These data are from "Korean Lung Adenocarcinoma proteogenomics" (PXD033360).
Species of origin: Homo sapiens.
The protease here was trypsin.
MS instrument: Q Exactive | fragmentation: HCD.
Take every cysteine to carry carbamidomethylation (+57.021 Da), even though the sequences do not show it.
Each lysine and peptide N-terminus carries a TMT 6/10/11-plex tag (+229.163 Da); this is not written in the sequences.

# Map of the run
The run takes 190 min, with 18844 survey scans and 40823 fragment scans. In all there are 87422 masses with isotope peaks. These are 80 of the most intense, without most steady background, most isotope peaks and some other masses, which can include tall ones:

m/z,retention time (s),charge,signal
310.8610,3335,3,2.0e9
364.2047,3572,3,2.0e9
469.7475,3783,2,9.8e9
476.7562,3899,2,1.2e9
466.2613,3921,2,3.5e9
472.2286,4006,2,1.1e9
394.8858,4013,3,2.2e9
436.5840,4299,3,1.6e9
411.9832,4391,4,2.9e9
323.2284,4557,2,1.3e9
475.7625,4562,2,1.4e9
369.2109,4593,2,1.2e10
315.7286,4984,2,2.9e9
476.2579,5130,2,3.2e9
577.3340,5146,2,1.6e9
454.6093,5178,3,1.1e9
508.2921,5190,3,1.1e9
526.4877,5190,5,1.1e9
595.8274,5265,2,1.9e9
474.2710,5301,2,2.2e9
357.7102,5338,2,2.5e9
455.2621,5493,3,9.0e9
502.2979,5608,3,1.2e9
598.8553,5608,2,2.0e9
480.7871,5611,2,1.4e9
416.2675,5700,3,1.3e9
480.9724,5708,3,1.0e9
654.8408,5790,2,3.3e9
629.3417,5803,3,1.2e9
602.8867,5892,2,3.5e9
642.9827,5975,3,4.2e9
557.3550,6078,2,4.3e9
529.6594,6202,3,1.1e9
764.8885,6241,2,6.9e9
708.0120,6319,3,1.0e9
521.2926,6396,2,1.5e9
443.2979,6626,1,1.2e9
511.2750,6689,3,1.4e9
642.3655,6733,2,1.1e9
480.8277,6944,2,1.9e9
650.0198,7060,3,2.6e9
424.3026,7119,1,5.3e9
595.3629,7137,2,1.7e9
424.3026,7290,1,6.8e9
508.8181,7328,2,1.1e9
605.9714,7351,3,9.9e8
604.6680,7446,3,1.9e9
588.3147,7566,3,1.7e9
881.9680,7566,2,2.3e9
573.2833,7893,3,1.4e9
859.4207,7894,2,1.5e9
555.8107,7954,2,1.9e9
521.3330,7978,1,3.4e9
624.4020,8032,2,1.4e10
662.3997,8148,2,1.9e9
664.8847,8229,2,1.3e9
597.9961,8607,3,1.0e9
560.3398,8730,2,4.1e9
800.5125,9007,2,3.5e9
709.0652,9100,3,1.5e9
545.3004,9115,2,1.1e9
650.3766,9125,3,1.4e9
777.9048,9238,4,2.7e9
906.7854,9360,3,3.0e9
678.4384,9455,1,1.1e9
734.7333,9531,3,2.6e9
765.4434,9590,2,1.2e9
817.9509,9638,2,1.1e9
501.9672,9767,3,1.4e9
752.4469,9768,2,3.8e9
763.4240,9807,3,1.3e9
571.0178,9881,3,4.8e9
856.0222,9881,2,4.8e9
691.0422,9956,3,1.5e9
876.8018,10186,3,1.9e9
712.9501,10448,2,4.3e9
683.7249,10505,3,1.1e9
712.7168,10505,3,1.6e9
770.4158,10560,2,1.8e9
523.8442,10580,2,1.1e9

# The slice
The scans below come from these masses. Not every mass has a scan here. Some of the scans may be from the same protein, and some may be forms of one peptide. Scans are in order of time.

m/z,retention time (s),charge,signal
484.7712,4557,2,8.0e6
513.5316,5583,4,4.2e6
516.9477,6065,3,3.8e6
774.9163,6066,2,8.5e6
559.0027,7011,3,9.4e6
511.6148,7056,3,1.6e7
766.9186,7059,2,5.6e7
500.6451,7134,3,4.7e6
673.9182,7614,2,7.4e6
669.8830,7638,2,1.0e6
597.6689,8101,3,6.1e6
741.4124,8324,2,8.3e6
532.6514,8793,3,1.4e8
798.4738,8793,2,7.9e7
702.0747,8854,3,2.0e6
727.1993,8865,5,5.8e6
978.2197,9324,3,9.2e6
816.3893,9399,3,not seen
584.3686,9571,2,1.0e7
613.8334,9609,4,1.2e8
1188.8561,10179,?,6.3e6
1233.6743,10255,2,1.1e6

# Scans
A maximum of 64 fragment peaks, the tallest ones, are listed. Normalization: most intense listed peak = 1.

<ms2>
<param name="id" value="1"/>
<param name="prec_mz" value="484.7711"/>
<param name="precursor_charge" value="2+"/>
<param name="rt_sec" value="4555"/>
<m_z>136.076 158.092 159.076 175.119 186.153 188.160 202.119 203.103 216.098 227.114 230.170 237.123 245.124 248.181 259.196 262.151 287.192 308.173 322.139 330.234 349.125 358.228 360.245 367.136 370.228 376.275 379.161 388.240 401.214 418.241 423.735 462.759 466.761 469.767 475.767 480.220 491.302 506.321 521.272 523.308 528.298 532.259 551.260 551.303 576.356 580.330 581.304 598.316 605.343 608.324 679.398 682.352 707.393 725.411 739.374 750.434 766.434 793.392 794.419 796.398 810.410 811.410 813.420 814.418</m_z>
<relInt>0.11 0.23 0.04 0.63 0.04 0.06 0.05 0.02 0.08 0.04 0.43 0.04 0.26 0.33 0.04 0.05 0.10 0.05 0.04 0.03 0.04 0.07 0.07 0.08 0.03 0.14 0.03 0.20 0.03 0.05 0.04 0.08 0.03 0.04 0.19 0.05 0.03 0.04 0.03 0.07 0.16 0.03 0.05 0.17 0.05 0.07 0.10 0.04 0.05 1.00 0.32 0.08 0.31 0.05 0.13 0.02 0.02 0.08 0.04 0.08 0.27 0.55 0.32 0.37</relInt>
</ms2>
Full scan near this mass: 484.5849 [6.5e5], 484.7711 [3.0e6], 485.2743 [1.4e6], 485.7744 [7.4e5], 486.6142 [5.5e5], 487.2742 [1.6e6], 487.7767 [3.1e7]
First choice: GTYGVSR (99%)
Source protein: WD repeat-containing protein 7 (WDR7, Q9Y4E6)
Fragment ions: 136.076 [Imm-Y]; 158.092 [y1-NH3]; 175.119 [y1]; 230.170 [intact tag]; 245.124 [y2-NH3]; 259.196 [a1]; 262.151 [y2]; 287.192 [b1]; 322.139 [int(TYG)]; 360.245 [a2]; 370.228 [b2-H2O]; 388.240 [b2]; 401.214 [y4-NH3]; 418.241 [y4]; 475.767 [precursor-H2O^2]; 523.308 [a3]; 551.303 [b3]; 580.330 [a4]; 581.304 [y5]; 608.324 [b4]; 679.398 [a5]; 682.352 [y6]; 707.393 [b5]; 766.434 [a6]; 794.419 [b6]

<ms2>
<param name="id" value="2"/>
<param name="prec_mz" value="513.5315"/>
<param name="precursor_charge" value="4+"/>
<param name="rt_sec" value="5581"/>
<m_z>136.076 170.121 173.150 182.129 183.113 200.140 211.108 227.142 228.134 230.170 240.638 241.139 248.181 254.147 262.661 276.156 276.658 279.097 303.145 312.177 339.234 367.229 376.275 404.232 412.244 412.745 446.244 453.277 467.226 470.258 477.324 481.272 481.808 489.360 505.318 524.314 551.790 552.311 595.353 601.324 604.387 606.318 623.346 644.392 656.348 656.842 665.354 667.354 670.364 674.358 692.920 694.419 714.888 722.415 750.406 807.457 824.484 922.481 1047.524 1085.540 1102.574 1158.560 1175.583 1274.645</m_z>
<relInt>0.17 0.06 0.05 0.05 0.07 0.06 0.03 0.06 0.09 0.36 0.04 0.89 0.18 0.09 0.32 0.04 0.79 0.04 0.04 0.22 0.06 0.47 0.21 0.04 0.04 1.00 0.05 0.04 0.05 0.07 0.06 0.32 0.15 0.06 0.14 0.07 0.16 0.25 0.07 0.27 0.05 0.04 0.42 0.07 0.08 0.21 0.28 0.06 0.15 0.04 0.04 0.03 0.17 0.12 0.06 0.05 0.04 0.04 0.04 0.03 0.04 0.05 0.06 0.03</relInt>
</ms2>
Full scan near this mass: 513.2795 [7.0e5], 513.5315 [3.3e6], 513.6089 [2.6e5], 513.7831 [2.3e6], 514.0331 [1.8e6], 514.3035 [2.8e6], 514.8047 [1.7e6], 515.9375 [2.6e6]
First choice: HNAAVQVYDYREK (99%)
Source protein: Major vault protein (MVP, Q14764)
Fragment ions: 136.076 [Imm-Y]; 200.140 [int(VQ-CO)]; 228.134 [int(VQ)]; 230.170 [intact tag]; 241.139 [b2^2]; 276.658 [b3^2]; 279.097 [int(YD)]; 312.177 [b4^2]; 339.234 [a1]; 367.229 [b1]; 376.275 [y1]; 404.232 [y4-NH3^2]; 412.745 [y4^2]; 453.277 [a2]; 470.258 [y5^2]; 481.272 [b2]; 505.318 [y2]; 524.314 [a3]; 551.790 [y6^2]; 552.311 [b3]; 595.353 [a4]; 601.324 [y7^2]; 606.318 [b4-NH3]; 623.346 [b4]; 644.392 [y3-NH3]; 656.348 [y8-H2O^2]; 656.842 [y8-NH3^2]; 665.354 [y8^2]; 694.419 [a5]; 714.888 [y9^2]; 722.415 [b5]; 750.406 [y10^2]; 807.457 [y4-NH3]; 824.484 [y4]; 922.481 [y5-NH3]; 1085.540 [y6-NH3]; 1102.574 [y6]

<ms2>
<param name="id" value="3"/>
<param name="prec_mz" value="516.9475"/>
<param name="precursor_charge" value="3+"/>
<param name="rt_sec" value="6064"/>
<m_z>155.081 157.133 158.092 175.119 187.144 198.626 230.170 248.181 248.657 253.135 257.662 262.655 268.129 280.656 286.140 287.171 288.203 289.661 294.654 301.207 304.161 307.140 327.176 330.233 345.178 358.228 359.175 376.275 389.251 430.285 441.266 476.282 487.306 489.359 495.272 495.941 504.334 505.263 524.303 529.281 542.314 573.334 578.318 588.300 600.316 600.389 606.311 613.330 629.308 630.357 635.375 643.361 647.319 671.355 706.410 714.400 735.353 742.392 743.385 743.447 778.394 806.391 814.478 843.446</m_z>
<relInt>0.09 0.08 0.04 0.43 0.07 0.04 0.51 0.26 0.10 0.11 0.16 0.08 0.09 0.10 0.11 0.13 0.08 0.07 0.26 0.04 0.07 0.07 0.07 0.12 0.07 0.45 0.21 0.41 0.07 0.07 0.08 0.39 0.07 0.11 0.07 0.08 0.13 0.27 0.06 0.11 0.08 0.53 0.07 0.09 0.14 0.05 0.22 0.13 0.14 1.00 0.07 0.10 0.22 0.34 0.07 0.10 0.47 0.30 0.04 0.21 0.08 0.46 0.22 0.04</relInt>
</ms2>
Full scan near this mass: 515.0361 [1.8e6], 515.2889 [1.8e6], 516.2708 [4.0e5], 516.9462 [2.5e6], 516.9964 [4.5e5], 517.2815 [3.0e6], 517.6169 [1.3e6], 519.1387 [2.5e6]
First choice: QM(+15.99)TEAIGPSTIR (99%)
Source protein: Major vault protein (MVP, Q14764)
Fragment ions: 155.081 [int(GP)]; 158.092 [y1-NH3]; 175.119 [y1]; 230.170 [intact tag]; 268.129 [int(PST-H2O)]; 286.140 [int(PST)]; 287.171 [y5^2]; 288.203 [y2]; 330.233 [a1]; 358.228 [b1]; 389.251 [y3]; 441.266 [b2-CH4SO]; 476.282 [y4]; 505.263 [b2]; 542.314 [b3-CH4SO]; 573.334 [y5]; 578.318 [a3]; 588.300 [b3-H2O]; 606.311 [b3]; 613.330 [y6-NH3]; 630.357 [y6]; 671.355 [b4-CH4SO]; 735.353 [b4]; 742.392 [b5-CH4SO]; 743.447 [y7]; 778.394 [a5]; 806.391 [b5]; 814.478 [y8]

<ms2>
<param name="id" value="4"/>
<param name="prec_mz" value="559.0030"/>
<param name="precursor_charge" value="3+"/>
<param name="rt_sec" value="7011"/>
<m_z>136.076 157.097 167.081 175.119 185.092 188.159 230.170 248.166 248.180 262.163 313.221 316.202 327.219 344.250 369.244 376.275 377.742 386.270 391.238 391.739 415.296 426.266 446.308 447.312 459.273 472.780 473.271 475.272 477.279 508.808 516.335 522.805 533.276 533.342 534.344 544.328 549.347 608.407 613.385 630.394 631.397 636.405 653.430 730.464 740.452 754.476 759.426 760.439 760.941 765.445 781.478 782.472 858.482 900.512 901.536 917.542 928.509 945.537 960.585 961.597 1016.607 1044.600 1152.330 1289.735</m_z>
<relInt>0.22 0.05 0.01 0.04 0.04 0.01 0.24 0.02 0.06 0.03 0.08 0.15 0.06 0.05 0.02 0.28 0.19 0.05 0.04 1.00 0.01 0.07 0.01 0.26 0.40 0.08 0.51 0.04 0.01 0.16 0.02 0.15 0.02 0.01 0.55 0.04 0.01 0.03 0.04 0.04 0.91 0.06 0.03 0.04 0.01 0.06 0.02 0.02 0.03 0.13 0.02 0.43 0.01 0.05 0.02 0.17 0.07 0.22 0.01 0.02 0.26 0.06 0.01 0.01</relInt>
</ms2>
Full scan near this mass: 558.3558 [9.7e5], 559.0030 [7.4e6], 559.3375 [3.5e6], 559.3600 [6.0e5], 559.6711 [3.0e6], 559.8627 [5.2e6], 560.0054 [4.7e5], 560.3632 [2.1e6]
First choice: RGPLEYVPSAK (99%)
Source protein: Major vault protein (MVP, Q14764)
Fragment ions: 136.076 [Imm-Y]; 157.097 [int(PS-CO)]; 167.081 [int(PS-H2O)]; 185.092 [int(PS)]; 230.170 [intact tag]; 262.163 [b3-NH3^2]; 316.202 [y4^2]; 327.219 [b4^2]; 376.275 [y1]; 386.270 [b1]; 391.739 [b5^2]; 415.296 [a2]; 426.266 [b2-NH3]; 447.312 [y2]; 473.271 [b6^2]; 516.335 [y3-H2O]; 522.805 [b7^2]; 534.344 [y3]; 613.385 [y4-H2O]; 631.397 [y4]; 636.405 [b4-NH3]; 653.430 [b4]; 730.464 [y5]; 754.476 [a5]; 765.445 [b5-NH3]; 782.472 [b5]; 917.542 [a6]; 928.509 [b6-NH3]; 945.537 [b6]; 1016.607 [a7]; 1044.600 [b7]; 1289.735 [y10]

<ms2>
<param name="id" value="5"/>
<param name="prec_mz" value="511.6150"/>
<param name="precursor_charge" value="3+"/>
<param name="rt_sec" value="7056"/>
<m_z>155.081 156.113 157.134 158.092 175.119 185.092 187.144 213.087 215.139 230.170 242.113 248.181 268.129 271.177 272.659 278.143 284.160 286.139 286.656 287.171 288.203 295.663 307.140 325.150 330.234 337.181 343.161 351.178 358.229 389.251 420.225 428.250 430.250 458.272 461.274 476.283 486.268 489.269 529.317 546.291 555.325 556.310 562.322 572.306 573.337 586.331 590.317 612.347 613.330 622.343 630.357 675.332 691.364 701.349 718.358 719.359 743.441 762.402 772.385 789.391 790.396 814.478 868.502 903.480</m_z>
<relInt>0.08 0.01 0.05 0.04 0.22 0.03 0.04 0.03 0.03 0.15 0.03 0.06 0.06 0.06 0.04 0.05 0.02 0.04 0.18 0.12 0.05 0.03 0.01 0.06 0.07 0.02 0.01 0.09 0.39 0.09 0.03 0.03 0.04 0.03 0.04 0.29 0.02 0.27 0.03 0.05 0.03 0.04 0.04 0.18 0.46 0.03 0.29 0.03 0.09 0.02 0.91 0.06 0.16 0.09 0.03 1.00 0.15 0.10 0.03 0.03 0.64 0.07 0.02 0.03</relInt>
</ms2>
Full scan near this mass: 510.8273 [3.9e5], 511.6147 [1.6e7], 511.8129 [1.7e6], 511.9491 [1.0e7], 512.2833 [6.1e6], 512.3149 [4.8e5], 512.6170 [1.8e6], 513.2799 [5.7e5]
Compared with scan 3, the neutral mass is about 16.00 Da lighter. Shared peaks include that scan's y2, y3, y4, y5, y5^2, y6, y7 and y8. Moved by the same mass: scan 3's b2 to 489.269, b3 to 590.317, b4 to 719.359, b5 to 790.396.
First choice: QMTEAIGPSTIR (99%)
Source protein: Major vault protein (MVP, Q14764)
Fragment ions: 155.081 [int(GP)]; 158.092 [y1-NH3]; 175.119 [y1]; 185.092 [int(PS)]; 187.144 [int(TI-CO)]; 215.139 [int(TI)]; 230.170 [intact tag]; 242.113 [int(GPS)]; 268.129 [int(PST-H2O)]; 271.177 [y2-NH3]; 286.139 [int(PST)]; 287.171 [y5^2]; 288.203 [y2]; 330.234 [a1]; 343.161 [int(GPST)]; 358.229 [b1]; 389.251 [y3]; 458.272 [y4-H2O]; 461.274 [a2]; 476.283 [y4]; 489.269 [b2]; 555.325 [y5-H2O]; 556.310 [y5-NH3]; 562.322 [a3]; 572.306 [b3-H2O]; 573.337 [y5]; 590.317 [b3]; 612.347 [y6-H2O]; 613.330 [y6-NH3]; 630.357 [y6]; 691.364 [a4]; 701.349 [b4-H2O]; 719.359 [b4]; 743.441 [y7]; 762.402 [a5]; 772.385 [b5-H2O]; 790.396 [b5]; 814.478 [y8]; 903.480 [b6]

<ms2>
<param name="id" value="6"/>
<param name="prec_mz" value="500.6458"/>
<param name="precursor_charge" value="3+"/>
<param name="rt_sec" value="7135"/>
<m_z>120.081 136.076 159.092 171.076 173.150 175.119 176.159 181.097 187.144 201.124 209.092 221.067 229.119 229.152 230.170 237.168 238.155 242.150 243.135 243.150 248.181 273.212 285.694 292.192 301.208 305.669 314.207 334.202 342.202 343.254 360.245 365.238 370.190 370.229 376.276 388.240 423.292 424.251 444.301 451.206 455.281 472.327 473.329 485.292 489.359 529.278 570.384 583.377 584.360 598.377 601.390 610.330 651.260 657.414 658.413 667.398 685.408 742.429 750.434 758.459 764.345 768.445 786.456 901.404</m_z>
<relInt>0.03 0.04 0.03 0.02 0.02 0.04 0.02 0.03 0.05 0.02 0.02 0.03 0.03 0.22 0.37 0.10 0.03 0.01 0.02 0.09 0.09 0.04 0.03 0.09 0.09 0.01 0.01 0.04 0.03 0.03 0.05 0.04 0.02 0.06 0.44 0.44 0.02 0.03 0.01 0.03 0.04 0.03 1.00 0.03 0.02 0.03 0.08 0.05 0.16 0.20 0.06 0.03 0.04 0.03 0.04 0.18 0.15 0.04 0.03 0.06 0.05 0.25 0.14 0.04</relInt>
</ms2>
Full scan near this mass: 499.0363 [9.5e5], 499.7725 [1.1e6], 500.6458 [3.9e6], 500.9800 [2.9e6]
First choice: ASPISTIQPK (99%)
Source protein: Complement component C8 gamma chain (C8G, P07360)
Fragment ions: 201.124 [int(IS)]; 230.170 [intact tag]; 237.168 [y2^2]; 242.150 [int(IQ)]; 273.212 [a1]; 301.208 [b1]; 360.245 [a2]; 370.229 [b2-H2O]; 376.276 [y1]; 388.240 [b2]; 473.329 [y2]; 485.292 [b3]; 570.384 [a4]; 583.377 [y3-H2O]; 584.360 [y3-NH3]; 598.377 [b4]; 601.390 [y3]; 657.414 [a5]; 667.398 [b5-H2O]; 685.408 [b5]; 758.459 [a6]; 768.445 [b6-H2O]; 786.456 [b6]

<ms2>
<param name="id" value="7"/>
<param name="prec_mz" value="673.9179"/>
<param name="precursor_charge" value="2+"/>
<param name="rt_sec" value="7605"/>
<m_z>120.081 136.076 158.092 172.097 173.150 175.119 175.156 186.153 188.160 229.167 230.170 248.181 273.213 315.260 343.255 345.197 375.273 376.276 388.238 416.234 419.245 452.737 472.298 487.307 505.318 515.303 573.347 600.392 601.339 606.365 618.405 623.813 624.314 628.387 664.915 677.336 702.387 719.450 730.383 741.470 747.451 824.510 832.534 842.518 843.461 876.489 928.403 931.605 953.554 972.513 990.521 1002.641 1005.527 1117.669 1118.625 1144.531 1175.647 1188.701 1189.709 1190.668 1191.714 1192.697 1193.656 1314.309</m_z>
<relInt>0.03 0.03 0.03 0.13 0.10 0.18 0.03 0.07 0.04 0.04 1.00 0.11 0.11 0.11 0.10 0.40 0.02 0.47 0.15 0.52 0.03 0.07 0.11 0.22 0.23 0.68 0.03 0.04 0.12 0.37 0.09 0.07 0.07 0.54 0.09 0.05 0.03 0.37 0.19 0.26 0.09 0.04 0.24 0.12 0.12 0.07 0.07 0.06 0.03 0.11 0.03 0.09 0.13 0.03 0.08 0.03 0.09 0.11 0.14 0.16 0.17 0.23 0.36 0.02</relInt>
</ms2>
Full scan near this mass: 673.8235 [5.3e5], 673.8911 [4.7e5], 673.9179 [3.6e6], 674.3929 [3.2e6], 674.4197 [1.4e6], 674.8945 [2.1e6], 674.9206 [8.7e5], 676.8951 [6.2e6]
First choice: DAVILTEK (99%)
Source protein: Major vault protein (MVP, Q14764)
Fragment ions: 230.170 [intact tag]; 345.197 [b1]; 376.276 [y1]; 388.238 [a2]; 416.234 [b2]; 487.307 [a3]; 505.318 [y2]; 515.303 [b3]; 600.392 [a4]; 606.365 [y3]; 628.387 [b4]; 664.915 [precursor-H2O^2]; 719.450 [y4]; 741.470 [b5]; 824.510 [b6-H2O]; 832.534 [y5]; 842.518 [b6]; 931.605 [y6]; 953.554 [b7-H2O]; 1002.641 [y7]

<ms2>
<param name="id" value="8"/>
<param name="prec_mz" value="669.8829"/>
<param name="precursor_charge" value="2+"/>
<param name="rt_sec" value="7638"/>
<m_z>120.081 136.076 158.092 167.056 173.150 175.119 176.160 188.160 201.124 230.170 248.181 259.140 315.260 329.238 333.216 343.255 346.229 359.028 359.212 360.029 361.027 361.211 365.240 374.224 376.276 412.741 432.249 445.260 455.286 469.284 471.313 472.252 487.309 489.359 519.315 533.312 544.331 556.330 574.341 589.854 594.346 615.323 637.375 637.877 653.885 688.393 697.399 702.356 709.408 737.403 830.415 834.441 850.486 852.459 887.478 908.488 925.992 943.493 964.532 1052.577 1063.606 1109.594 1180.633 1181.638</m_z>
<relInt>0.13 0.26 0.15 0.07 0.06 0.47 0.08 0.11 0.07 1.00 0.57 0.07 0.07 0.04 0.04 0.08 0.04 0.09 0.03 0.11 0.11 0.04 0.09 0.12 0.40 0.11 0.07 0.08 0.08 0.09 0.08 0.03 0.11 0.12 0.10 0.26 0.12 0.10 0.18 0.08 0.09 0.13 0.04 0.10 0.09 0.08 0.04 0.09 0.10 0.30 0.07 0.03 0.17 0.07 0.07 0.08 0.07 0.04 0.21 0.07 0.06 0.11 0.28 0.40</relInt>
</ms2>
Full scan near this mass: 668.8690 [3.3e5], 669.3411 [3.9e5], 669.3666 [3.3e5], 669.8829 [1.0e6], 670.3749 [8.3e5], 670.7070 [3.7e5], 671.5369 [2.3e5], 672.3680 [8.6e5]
First choice: GSLSYLNVTR (99%)
Source protein: Cathepsin D (CTSD, P07339)
Fragment ions: 136.076 [Imm-Y]; 158.092 [y1-NH3]; 175.119 [y1]; 230.170 [intact tag]; 259.140 [y2-NH3]; 346.229 [a2]; 374.224 [b2]; 472.252 [y4-NH3]; 487.309 [b3]; 556.330 [b4-H2O]; 574.341 [b4]; 709.408 [a5]; 737.403 [b5]; 834.441 [y7-H2O]; 850.486 [b6]; 852.459 [y7]; 964.532 [b7]; 1052.577 [y9]; 1063.606 [b8]

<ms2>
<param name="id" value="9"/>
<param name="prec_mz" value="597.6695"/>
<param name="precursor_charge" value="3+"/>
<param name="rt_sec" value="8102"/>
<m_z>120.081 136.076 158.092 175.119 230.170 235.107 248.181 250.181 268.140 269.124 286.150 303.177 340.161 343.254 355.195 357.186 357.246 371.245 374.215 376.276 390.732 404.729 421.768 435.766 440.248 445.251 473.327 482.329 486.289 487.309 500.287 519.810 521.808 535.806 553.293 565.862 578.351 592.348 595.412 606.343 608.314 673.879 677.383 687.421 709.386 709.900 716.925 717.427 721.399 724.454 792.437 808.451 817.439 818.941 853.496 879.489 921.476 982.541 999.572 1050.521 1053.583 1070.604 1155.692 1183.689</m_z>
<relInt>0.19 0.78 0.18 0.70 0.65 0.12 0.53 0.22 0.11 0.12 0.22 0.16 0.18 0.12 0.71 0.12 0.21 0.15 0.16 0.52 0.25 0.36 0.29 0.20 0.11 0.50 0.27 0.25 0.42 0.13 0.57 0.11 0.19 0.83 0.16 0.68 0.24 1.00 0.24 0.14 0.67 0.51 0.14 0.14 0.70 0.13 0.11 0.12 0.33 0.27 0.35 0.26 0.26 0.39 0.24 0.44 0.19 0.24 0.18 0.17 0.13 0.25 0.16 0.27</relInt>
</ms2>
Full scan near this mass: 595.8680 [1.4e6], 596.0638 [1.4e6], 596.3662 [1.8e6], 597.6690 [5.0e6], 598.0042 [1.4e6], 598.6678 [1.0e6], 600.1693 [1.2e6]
First choice: LRLEEEALYAAQR (99%)
Source protein: AP-1 complex-associated regulatory protein (AP1AR, Q63HQ0)
Fragment ions: 136.076 [Imm-Y]; 158.092 [y1-NH3]; 175.119 [y1]; 230.170 [intact tag]; 235.107 [int(YA)]; 250.181 [b2^2]; 286.150 [y2-NH3]; 303.177 [y2]; 343.254 [b1]; 357.186 [y3-NH3]; 371.245 [b4^2]; 374.215 [y3]; 435.766 [b5^2]; 445.251 [y4]; 482.329 [b2-NH3]; 500.287 [b6^2]; 535.806 [b7^2]; 592.348 [b8^2]; 595.412 [b3-NH3]; 608.314 [y5]; 673.879 [b9^2]; 721.399 [y6]; 724.454 [b4-NH3]; 792.437 [y7]; 853.496 [b5-NH3]; 921.476 [y8]; 982.541 [b6-NH3]; 999.572 [b6]; 1050.521 [y9]; 1053.583 [b7-NH3]; 1070.604 [b7]; 1155.692 [a8]; 1183.689 [b8]

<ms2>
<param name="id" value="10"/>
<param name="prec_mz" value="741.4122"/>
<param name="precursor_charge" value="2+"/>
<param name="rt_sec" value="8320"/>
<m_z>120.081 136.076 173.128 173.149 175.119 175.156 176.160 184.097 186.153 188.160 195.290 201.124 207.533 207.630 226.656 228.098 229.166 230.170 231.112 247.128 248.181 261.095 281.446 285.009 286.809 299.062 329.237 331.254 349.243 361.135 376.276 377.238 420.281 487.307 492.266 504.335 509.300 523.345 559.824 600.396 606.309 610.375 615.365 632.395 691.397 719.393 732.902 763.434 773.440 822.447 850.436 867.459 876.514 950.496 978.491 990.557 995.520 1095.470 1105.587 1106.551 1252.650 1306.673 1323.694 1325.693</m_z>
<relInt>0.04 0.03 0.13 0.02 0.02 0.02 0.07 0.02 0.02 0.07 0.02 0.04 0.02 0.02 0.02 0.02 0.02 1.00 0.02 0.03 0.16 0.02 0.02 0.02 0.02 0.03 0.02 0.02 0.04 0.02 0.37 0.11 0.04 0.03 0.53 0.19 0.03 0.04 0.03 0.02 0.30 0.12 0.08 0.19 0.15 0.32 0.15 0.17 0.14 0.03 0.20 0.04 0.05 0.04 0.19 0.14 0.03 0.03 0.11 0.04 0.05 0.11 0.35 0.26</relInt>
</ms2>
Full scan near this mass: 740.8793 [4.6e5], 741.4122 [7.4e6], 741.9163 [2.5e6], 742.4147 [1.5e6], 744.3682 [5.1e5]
First choice: FDNLMQQK (99%)
Source protein: Cathepsin D (CTSD, P07339)
Fragment ions: 120.081 [Imm-F]; 230.170 [intact tag]; 349.243 [a1]; 376.276 [y1]; 377.238 [b1]; 487.307 [y2-NH3]; 492.266 [b2]; 504.335 [y2]; 606.309 [b3]; 615.365 [y3-NH3]; 632.395 [y3]; 691.397 [a4]; 719.393 [b4]; 732.902 [precursor-NH3^2]; 763.434 [y4]; 850.436 [b5]; 876.514 [y5]; 950.496 [a6]; 978.491 [b6]; 990.557 [y6]; 1105.587 [y7]; 1106.551 [b7]

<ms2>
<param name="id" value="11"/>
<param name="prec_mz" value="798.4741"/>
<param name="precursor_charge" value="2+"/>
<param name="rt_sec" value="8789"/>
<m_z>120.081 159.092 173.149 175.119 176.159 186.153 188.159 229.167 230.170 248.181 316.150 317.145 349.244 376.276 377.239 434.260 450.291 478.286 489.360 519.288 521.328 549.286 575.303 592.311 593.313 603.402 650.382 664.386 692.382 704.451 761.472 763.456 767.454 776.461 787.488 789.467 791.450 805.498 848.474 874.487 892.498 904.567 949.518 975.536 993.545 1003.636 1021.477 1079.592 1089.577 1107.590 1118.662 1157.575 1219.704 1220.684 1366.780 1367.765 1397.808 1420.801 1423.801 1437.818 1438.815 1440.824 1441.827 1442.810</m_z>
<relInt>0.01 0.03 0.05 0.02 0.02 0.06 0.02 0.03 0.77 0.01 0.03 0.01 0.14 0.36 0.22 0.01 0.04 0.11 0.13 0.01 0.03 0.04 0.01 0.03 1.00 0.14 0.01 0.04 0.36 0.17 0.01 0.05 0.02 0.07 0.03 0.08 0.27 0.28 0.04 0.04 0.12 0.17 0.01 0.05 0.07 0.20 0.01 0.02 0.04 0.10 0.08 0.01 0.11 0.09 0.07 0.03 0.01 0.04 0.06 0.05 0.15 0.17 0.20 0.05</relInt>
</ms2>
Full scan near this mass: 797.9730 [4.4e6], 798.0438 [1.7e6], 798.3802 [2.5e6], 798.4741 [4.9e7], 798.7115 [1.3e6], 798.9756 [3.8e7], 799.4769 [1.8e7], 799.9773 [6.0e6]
First choice: FTDVVTTNLK (99%)
Source protein: Vesicle-associated membrane protein-associated protein A (VAPA, Q9P0L0) (or a close relative)
Fragment ions: 120.081 [Imm-F]; 230.170 [intact tag]; 316.150 [int(TDV)]; 317.145 [int(TTN)]; 349.244 [a1]; 376.276 [y1]; 377.239 [b1]; 450.291 [a2]; 478.286 [b2]; 489.360 [y2]; 575.303 [b3-H2O]; 593.313 [b3]; 603.402 [y3]; 664.386 [a4]; 692.382 [b4]; 704.451 [y4]; 763.456 [a5]; 787.488 [y5-H2O]; 789.467 [precursor-H2O^2]; 791.450 [b5]; 805.498 [y5]; 874.487 [b6-H2O]; 892.498 [b6]; 904.567 [y6]; 975.536 [b7-H2O]; 993.545 [b7]; 1003.636 [y7]; 1079.592 [a8]; 1089.577 [b8-H2O]; 1107.590 [b8]; 1118.662 [y8]; 1219.704 [y9]; 1220.684 [b9]

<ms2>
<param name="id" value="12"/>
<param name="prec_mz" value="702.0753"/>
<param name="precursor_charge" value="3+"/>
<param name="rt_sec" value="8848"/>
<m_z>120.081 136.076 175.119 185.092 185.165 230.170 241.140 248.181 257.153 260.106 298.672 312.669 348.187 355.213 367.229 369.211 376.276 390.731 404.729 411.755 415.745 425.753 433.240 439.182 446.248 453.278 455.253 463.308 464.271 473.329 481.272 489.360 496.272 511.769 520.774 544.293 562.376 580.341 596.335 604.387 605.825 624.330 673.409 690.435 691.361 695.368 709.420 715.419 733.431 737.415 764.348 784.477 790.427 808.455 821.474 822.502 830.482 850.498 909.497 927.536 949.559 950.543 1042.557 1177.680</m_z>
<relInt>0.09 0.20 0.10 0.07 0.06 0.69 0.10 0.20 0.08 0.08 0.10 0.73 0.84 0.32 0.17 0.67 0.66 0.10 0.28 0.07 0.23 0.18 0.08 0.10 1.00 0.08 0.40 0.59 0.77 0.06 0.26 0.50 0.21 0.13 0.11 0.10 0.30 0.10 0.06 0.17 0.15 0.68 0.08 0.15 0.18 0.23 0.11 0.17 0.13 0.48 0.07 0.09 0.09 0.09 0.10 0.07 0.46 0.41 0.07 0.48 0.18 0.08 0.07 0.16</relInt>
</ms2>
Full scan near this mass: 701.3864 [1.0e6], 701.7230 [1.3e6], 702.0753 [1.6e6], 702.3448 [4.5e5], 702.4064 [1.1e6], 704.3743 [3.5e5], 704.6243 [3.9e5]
First choice: HEQILVLDPPT(+27.99)DLK (90%)
Source protein: Vesicle-associated membrane protein-associated protein A (VAPA, Q9P0L0)
Fragment ions: 230.170 [intact tag]; 312.669 [b3^2]; 367.229 [b1]; 369.211 [b4^2]; 376.276 [y1]; 415.745 [y5^2]; 425.753 [b5^2]; 439.182 [int(DPPT(+27.99))]; 464.271 [y6^2]; 489.360 [y2]; 496.272 [b2]; 580.341 [b8-H2O^2]; 596.335 [a3]; 604.387 [y3]; 624.330 [b3]; 709.420 [a4]; 715.419 [y4-H2O]; 733.431 [y4]; 737.415 [b4]; 822.502 [a5]; 830.482 [y5]; 850.498 [b5]; 927.536 [y6]; 949.559 [b6]; 1042.557 [y7]; 1177.680 [b8]

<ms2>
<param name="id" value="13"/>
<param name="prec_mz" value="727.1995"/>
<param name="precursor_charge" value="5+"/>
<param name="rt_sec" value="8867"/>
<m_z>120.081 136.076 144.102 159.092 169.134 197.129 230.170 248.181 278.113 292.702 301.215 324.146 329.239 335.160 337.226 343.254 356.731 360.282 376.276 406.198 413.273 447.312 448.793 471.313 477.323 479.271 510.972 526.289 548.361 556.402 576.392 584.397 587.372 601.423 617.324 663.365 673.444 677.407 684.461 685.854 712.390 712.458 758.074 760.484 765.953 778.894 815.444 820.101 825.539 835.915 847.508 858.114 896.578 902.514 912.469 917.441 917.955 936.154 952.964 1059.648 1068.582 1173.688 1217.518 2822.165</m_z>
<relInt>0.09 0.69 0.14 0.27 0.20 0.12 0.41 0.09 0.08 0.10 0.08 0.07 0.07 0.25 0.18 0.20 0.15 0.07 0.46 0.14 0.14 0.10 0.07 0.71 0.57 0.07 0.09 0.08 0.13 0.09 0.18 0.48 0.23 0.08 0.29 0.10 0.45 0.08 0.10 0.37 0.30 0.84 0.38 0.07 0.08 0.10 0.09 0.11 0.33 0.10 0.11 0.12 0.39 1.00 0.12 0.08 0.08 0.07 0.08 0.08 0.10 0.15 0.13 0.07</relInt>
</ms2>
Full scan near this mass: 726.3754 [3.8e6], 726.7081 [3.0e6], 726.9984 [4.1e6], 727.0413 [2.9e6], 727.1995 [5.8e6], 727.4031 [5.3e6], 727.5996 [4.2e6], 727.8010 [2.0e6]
First choice: LQLQLAYNWHFEVNDRKDPQETAK selected as M+1 (95%)
Source protein: Major vault protein (MVP, Q14764)
Fragment ions: 120.081 [Imm-F]; 136.076 [Imm-Y]; 159.092 [Imm-W]; 230.170 [intact tag]; 278.113 [int(YN)]; 324.146 [int(WH)]; 343.254 [b1]; 376.276 [y1]; 447.312 [y2]; 471.313 [b2]; 510.972 [y9^3]; 548.361 [y3]; 556.402 [a3]; 584.397 [b3]; 663.365 [y13^3]; 677.407 [y4]; 684.461 [a4]; 712.390 [y14^3]; 712.458 [b4]; 758.074 [y15^3]; 765.953 [y9^2]; 820.101 [y16^3]; 825.539 [b5]; 858.114 [y17^3]; 896.578 [b6]; 902.514 [y6]; 912.469 [y18^3]; 936.154 [y19^3]; 1059.648 [b7]; 1173.688 [b8]

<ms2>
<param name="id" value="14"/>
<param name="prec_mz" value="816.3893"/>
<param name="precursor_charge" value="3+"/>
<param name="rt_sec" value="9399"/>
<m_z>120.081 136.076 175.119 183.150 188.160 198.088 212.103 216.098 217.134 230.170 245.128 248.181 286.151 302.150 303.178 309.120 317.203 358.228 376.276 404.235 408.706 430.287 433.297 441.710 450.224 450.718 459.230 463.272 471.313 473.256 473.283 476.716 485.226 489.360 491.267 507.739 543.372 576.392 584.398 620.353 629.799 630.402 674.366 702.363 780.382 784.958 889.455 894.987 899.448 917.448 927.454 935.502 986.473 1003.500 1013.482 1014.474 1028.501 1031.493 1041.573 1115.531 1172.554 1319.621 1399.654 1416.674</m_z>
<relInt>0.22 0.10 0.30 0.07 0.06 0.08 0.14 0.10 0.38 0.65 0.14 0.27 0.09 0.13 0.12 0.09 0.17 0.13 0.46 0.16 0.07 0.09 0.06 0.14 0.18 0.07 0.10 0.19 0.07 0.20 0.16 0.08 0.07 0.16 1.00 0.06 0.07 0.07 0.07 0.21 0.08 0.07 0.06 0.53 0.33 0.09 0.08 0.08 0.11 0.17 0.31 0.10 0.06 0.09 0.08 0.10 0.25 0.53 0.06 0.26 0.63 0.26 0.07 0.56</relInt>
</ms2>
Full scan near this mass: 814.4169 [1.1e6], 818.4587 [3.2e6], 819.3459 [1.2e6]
First choice: SSSPNNTNPFGSTFCFGLQR (99%)
Source protein: Phagosome assembly factor 1 (PHAF1, Q9BSU1)
Fragment ions: 120.081 [Imm-F]; 175.119 [y1]; 198.088 [int(NT-H2O)]; 212.103 [int(PN)]; 216.098 [int(NT)]; 217.134 [int(PF-CO)]; 230.170 [intact tag]; 245.128 [int(PF)]; 286.151 [y2-NH3]; 302.150 [int(PFG)]; 303.178 [y2]; 317.203 [b1]; 404.235 [b2]; 463.272 [a3]; 473.256 [b3-H2O]; 473.283 [y4]; 491.267 [b3]; 620.353 [y5]; 674.366 [a5]; 702.363 [b5]; 780.382 [y6]; 889.455 [a7]; 899.448 [b7-H2O]; 917.448 [b7]; 927.454 [y7]; 1003.500 [a8]; 1013.482 [b8-H2O]; 1014.474 [b8-NH3]; 1028.501 [y8]; 1031.493 [b8]; 1115.531 [y9]; 1172.554 [y10]; 1319.621 [y11]; 1399.654 [y12-NH3]; 1416.674 [y12]

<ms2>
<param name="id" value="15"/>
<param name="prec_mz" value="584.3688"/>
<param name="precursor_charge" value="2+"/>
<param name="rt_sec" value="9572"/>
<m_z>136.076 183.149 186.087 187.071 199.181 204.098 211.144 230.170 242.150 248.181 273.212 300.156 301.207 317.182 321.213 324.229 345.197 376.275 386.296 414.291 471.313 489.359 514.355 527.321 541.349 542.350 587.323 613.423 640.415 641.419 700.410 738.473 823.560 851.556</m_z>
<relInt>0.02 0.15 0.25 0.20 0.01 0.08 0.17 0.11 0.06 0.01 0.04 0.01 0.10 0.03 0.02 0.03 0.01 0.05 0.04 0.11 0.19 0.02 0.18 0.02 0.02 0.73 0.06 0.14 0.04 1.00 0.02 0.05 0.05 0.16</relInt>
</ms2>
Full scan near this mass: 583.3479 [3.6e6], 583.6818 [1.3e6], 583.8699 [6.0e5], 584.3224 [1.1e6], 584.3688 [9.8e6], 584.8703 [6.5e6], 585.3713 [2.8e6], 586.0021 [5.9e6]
First choice: AIGAVPLIQG (99%)
Source protein: Cathepsin D (CTSD, P07339)
Fragment ions: 183.149 [int(PL-CO)]; 186.087 [y2-H2O]; 187.071 [y2-NH3]; 204.098 [y2]; 211.144 [int(PL)]; 230.170 [intact tag]; 242.150 [int(IQ)]; 273.212 [a1]; 300.156 [y3-NH3]; 301.207 [b1]; 317.182 [y3]; 324.229 [int(PLI)]; 386.296 [a2]; 414.291 [b2]; 471.313 [b3]; 514.355 [a4]; 527.321 [y5]; 542.350 [b4]; 613.423 [a5]; 641.419 [b5]; 738.473 [b6]; 823.560 [a7]; 851.556 [b7]

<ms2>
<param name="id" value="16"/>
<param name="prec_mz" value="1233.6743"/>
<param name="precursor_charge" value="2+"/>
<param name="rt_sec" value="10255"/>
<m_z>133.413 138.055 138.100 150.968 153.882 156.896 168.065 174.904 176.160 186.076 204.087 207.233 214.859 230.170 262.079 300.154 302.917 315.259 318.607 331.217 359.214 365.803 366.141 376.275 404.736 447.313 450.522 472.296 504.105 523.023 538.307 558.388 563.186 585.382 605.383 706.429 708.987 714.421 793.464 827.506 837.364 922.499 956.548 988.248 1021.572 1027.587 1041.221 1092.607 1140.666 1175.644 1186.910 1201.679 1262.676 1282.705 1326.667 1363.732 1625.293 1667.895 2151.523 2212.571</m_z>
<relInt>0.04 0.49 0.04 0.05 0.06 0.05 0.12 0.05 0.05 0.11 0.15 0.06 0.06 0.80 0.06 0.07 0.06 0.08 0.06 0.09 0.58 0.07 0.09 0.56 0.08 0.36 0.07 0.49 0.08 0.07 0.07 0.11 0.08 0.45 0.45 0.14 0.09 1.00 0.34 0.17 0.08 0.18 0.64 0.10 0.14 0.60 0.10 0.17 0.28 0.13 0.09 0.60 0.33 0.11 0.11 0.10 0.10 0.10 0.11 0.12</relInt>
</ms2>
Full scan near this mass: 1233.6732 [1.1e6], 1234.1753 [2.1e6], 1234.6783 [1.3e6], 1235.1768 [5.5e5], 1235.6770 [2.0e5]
First choice: ELLELEALSM(+15.99)AVESTGTAK (99%)
Source protein: Major vault protein (MVP, Q14764)
Fragment ions: 230.170 [intact tag]; 300.154 [int(AVE)]; 331.217 [a1]; 359.214 [b1]; 376.275 [y1]; 447.313 [y2]; 472.296 [b2]; 585.382 [b3]; 605.383 [y4]; 706.429 [y5]; 714.421 [b4]; 793.464 [y6]; 827.506 [b5]; 922.499 [y7]; 956.548 [b6]; 1021.572 [y8]; 1027.587 [b7]; 1092.607 [y9]; 1140.666 [b8]; 1175.644 [y10-CH4SO]; 1201.679 [precursor-CH4SO^2]; 1262.676 [y11-CH4SO]; 1326.667 [y11]

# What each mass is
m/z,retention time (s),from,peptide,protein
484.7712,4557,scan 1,GTYGVSR,WDR7
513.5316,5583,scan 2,HNAAVQVYDYREK,MVP
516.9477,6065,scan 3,QM(+15.99)TEAIGPSTIR,MVP
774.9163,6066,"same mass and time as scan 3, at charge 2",QM(+15.99)TEAIGPSTIR,MVP
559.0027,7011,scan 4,RGPLEYVPSAK,MVP
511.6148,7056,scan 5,QMTEAIGPSTIR,MVP
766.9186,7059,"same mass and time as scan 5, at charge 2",QMTEAIGPSTIR,MVP
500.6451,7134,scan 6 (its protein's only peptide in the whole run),ASPISTIQPK,C8G (rests on one peptide)
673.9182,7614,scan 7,DAVILTEK,MVP
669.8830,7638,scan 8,GSLSYLNVTR,CTSD
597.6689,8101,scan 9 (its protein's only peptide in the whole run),LRLEEEALYAAQR,AP1AR (rests on one peptide)
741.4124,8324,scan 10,FDNLMQQK,CTSD
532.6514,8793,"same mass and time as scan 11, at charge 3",FTDVVTTNLK,VAPA (or a close relative)
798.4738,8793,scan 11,FTDVVTTNLK,VAPA (or a close relative)
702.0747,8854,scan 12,HEQILVLDPPT(+27.99)DLK,VAPA
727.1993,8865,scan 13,LQLQLAYNWHFEVNDRKDPQETAK selected as M+1,MVP
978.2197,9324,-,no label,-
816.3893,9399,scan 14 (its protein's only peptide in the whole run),SSSPNNTNPFGSTFCFGLQR,PHAF1 (rests on one peptide)
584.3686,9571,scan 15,AIGAVPLIQG,CTSD
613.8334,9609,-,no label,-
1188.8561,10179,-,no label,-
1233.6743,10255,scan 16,ELLELEALSM(+15.99)AVESTGTAK,MVP

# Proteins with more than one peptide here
- Scans 2, 3, 4, 5, 7, 13 and 16: 6 peptides of Major vault protein (MVP, Q14764). These scans cover residues 217-224, 360-370, 464-476, 537-560, 705-723 and 797-808 of its 893 residues.
- Scans 8, 10 and 15: 3 peptides of Cathepsin D (CTSD, P07339). These scans cover residues 215-222, 257-266 and 314-323 of its 412 residues.
- Scans 11 and 12: 2 peptides of Vesicle-associated membrane protein-associated protein A (VAPA, Q9P0L0). These scans cover residues 11-24 and 29-38 of its 249 residues. 1 of the peptides could also come from a close relative.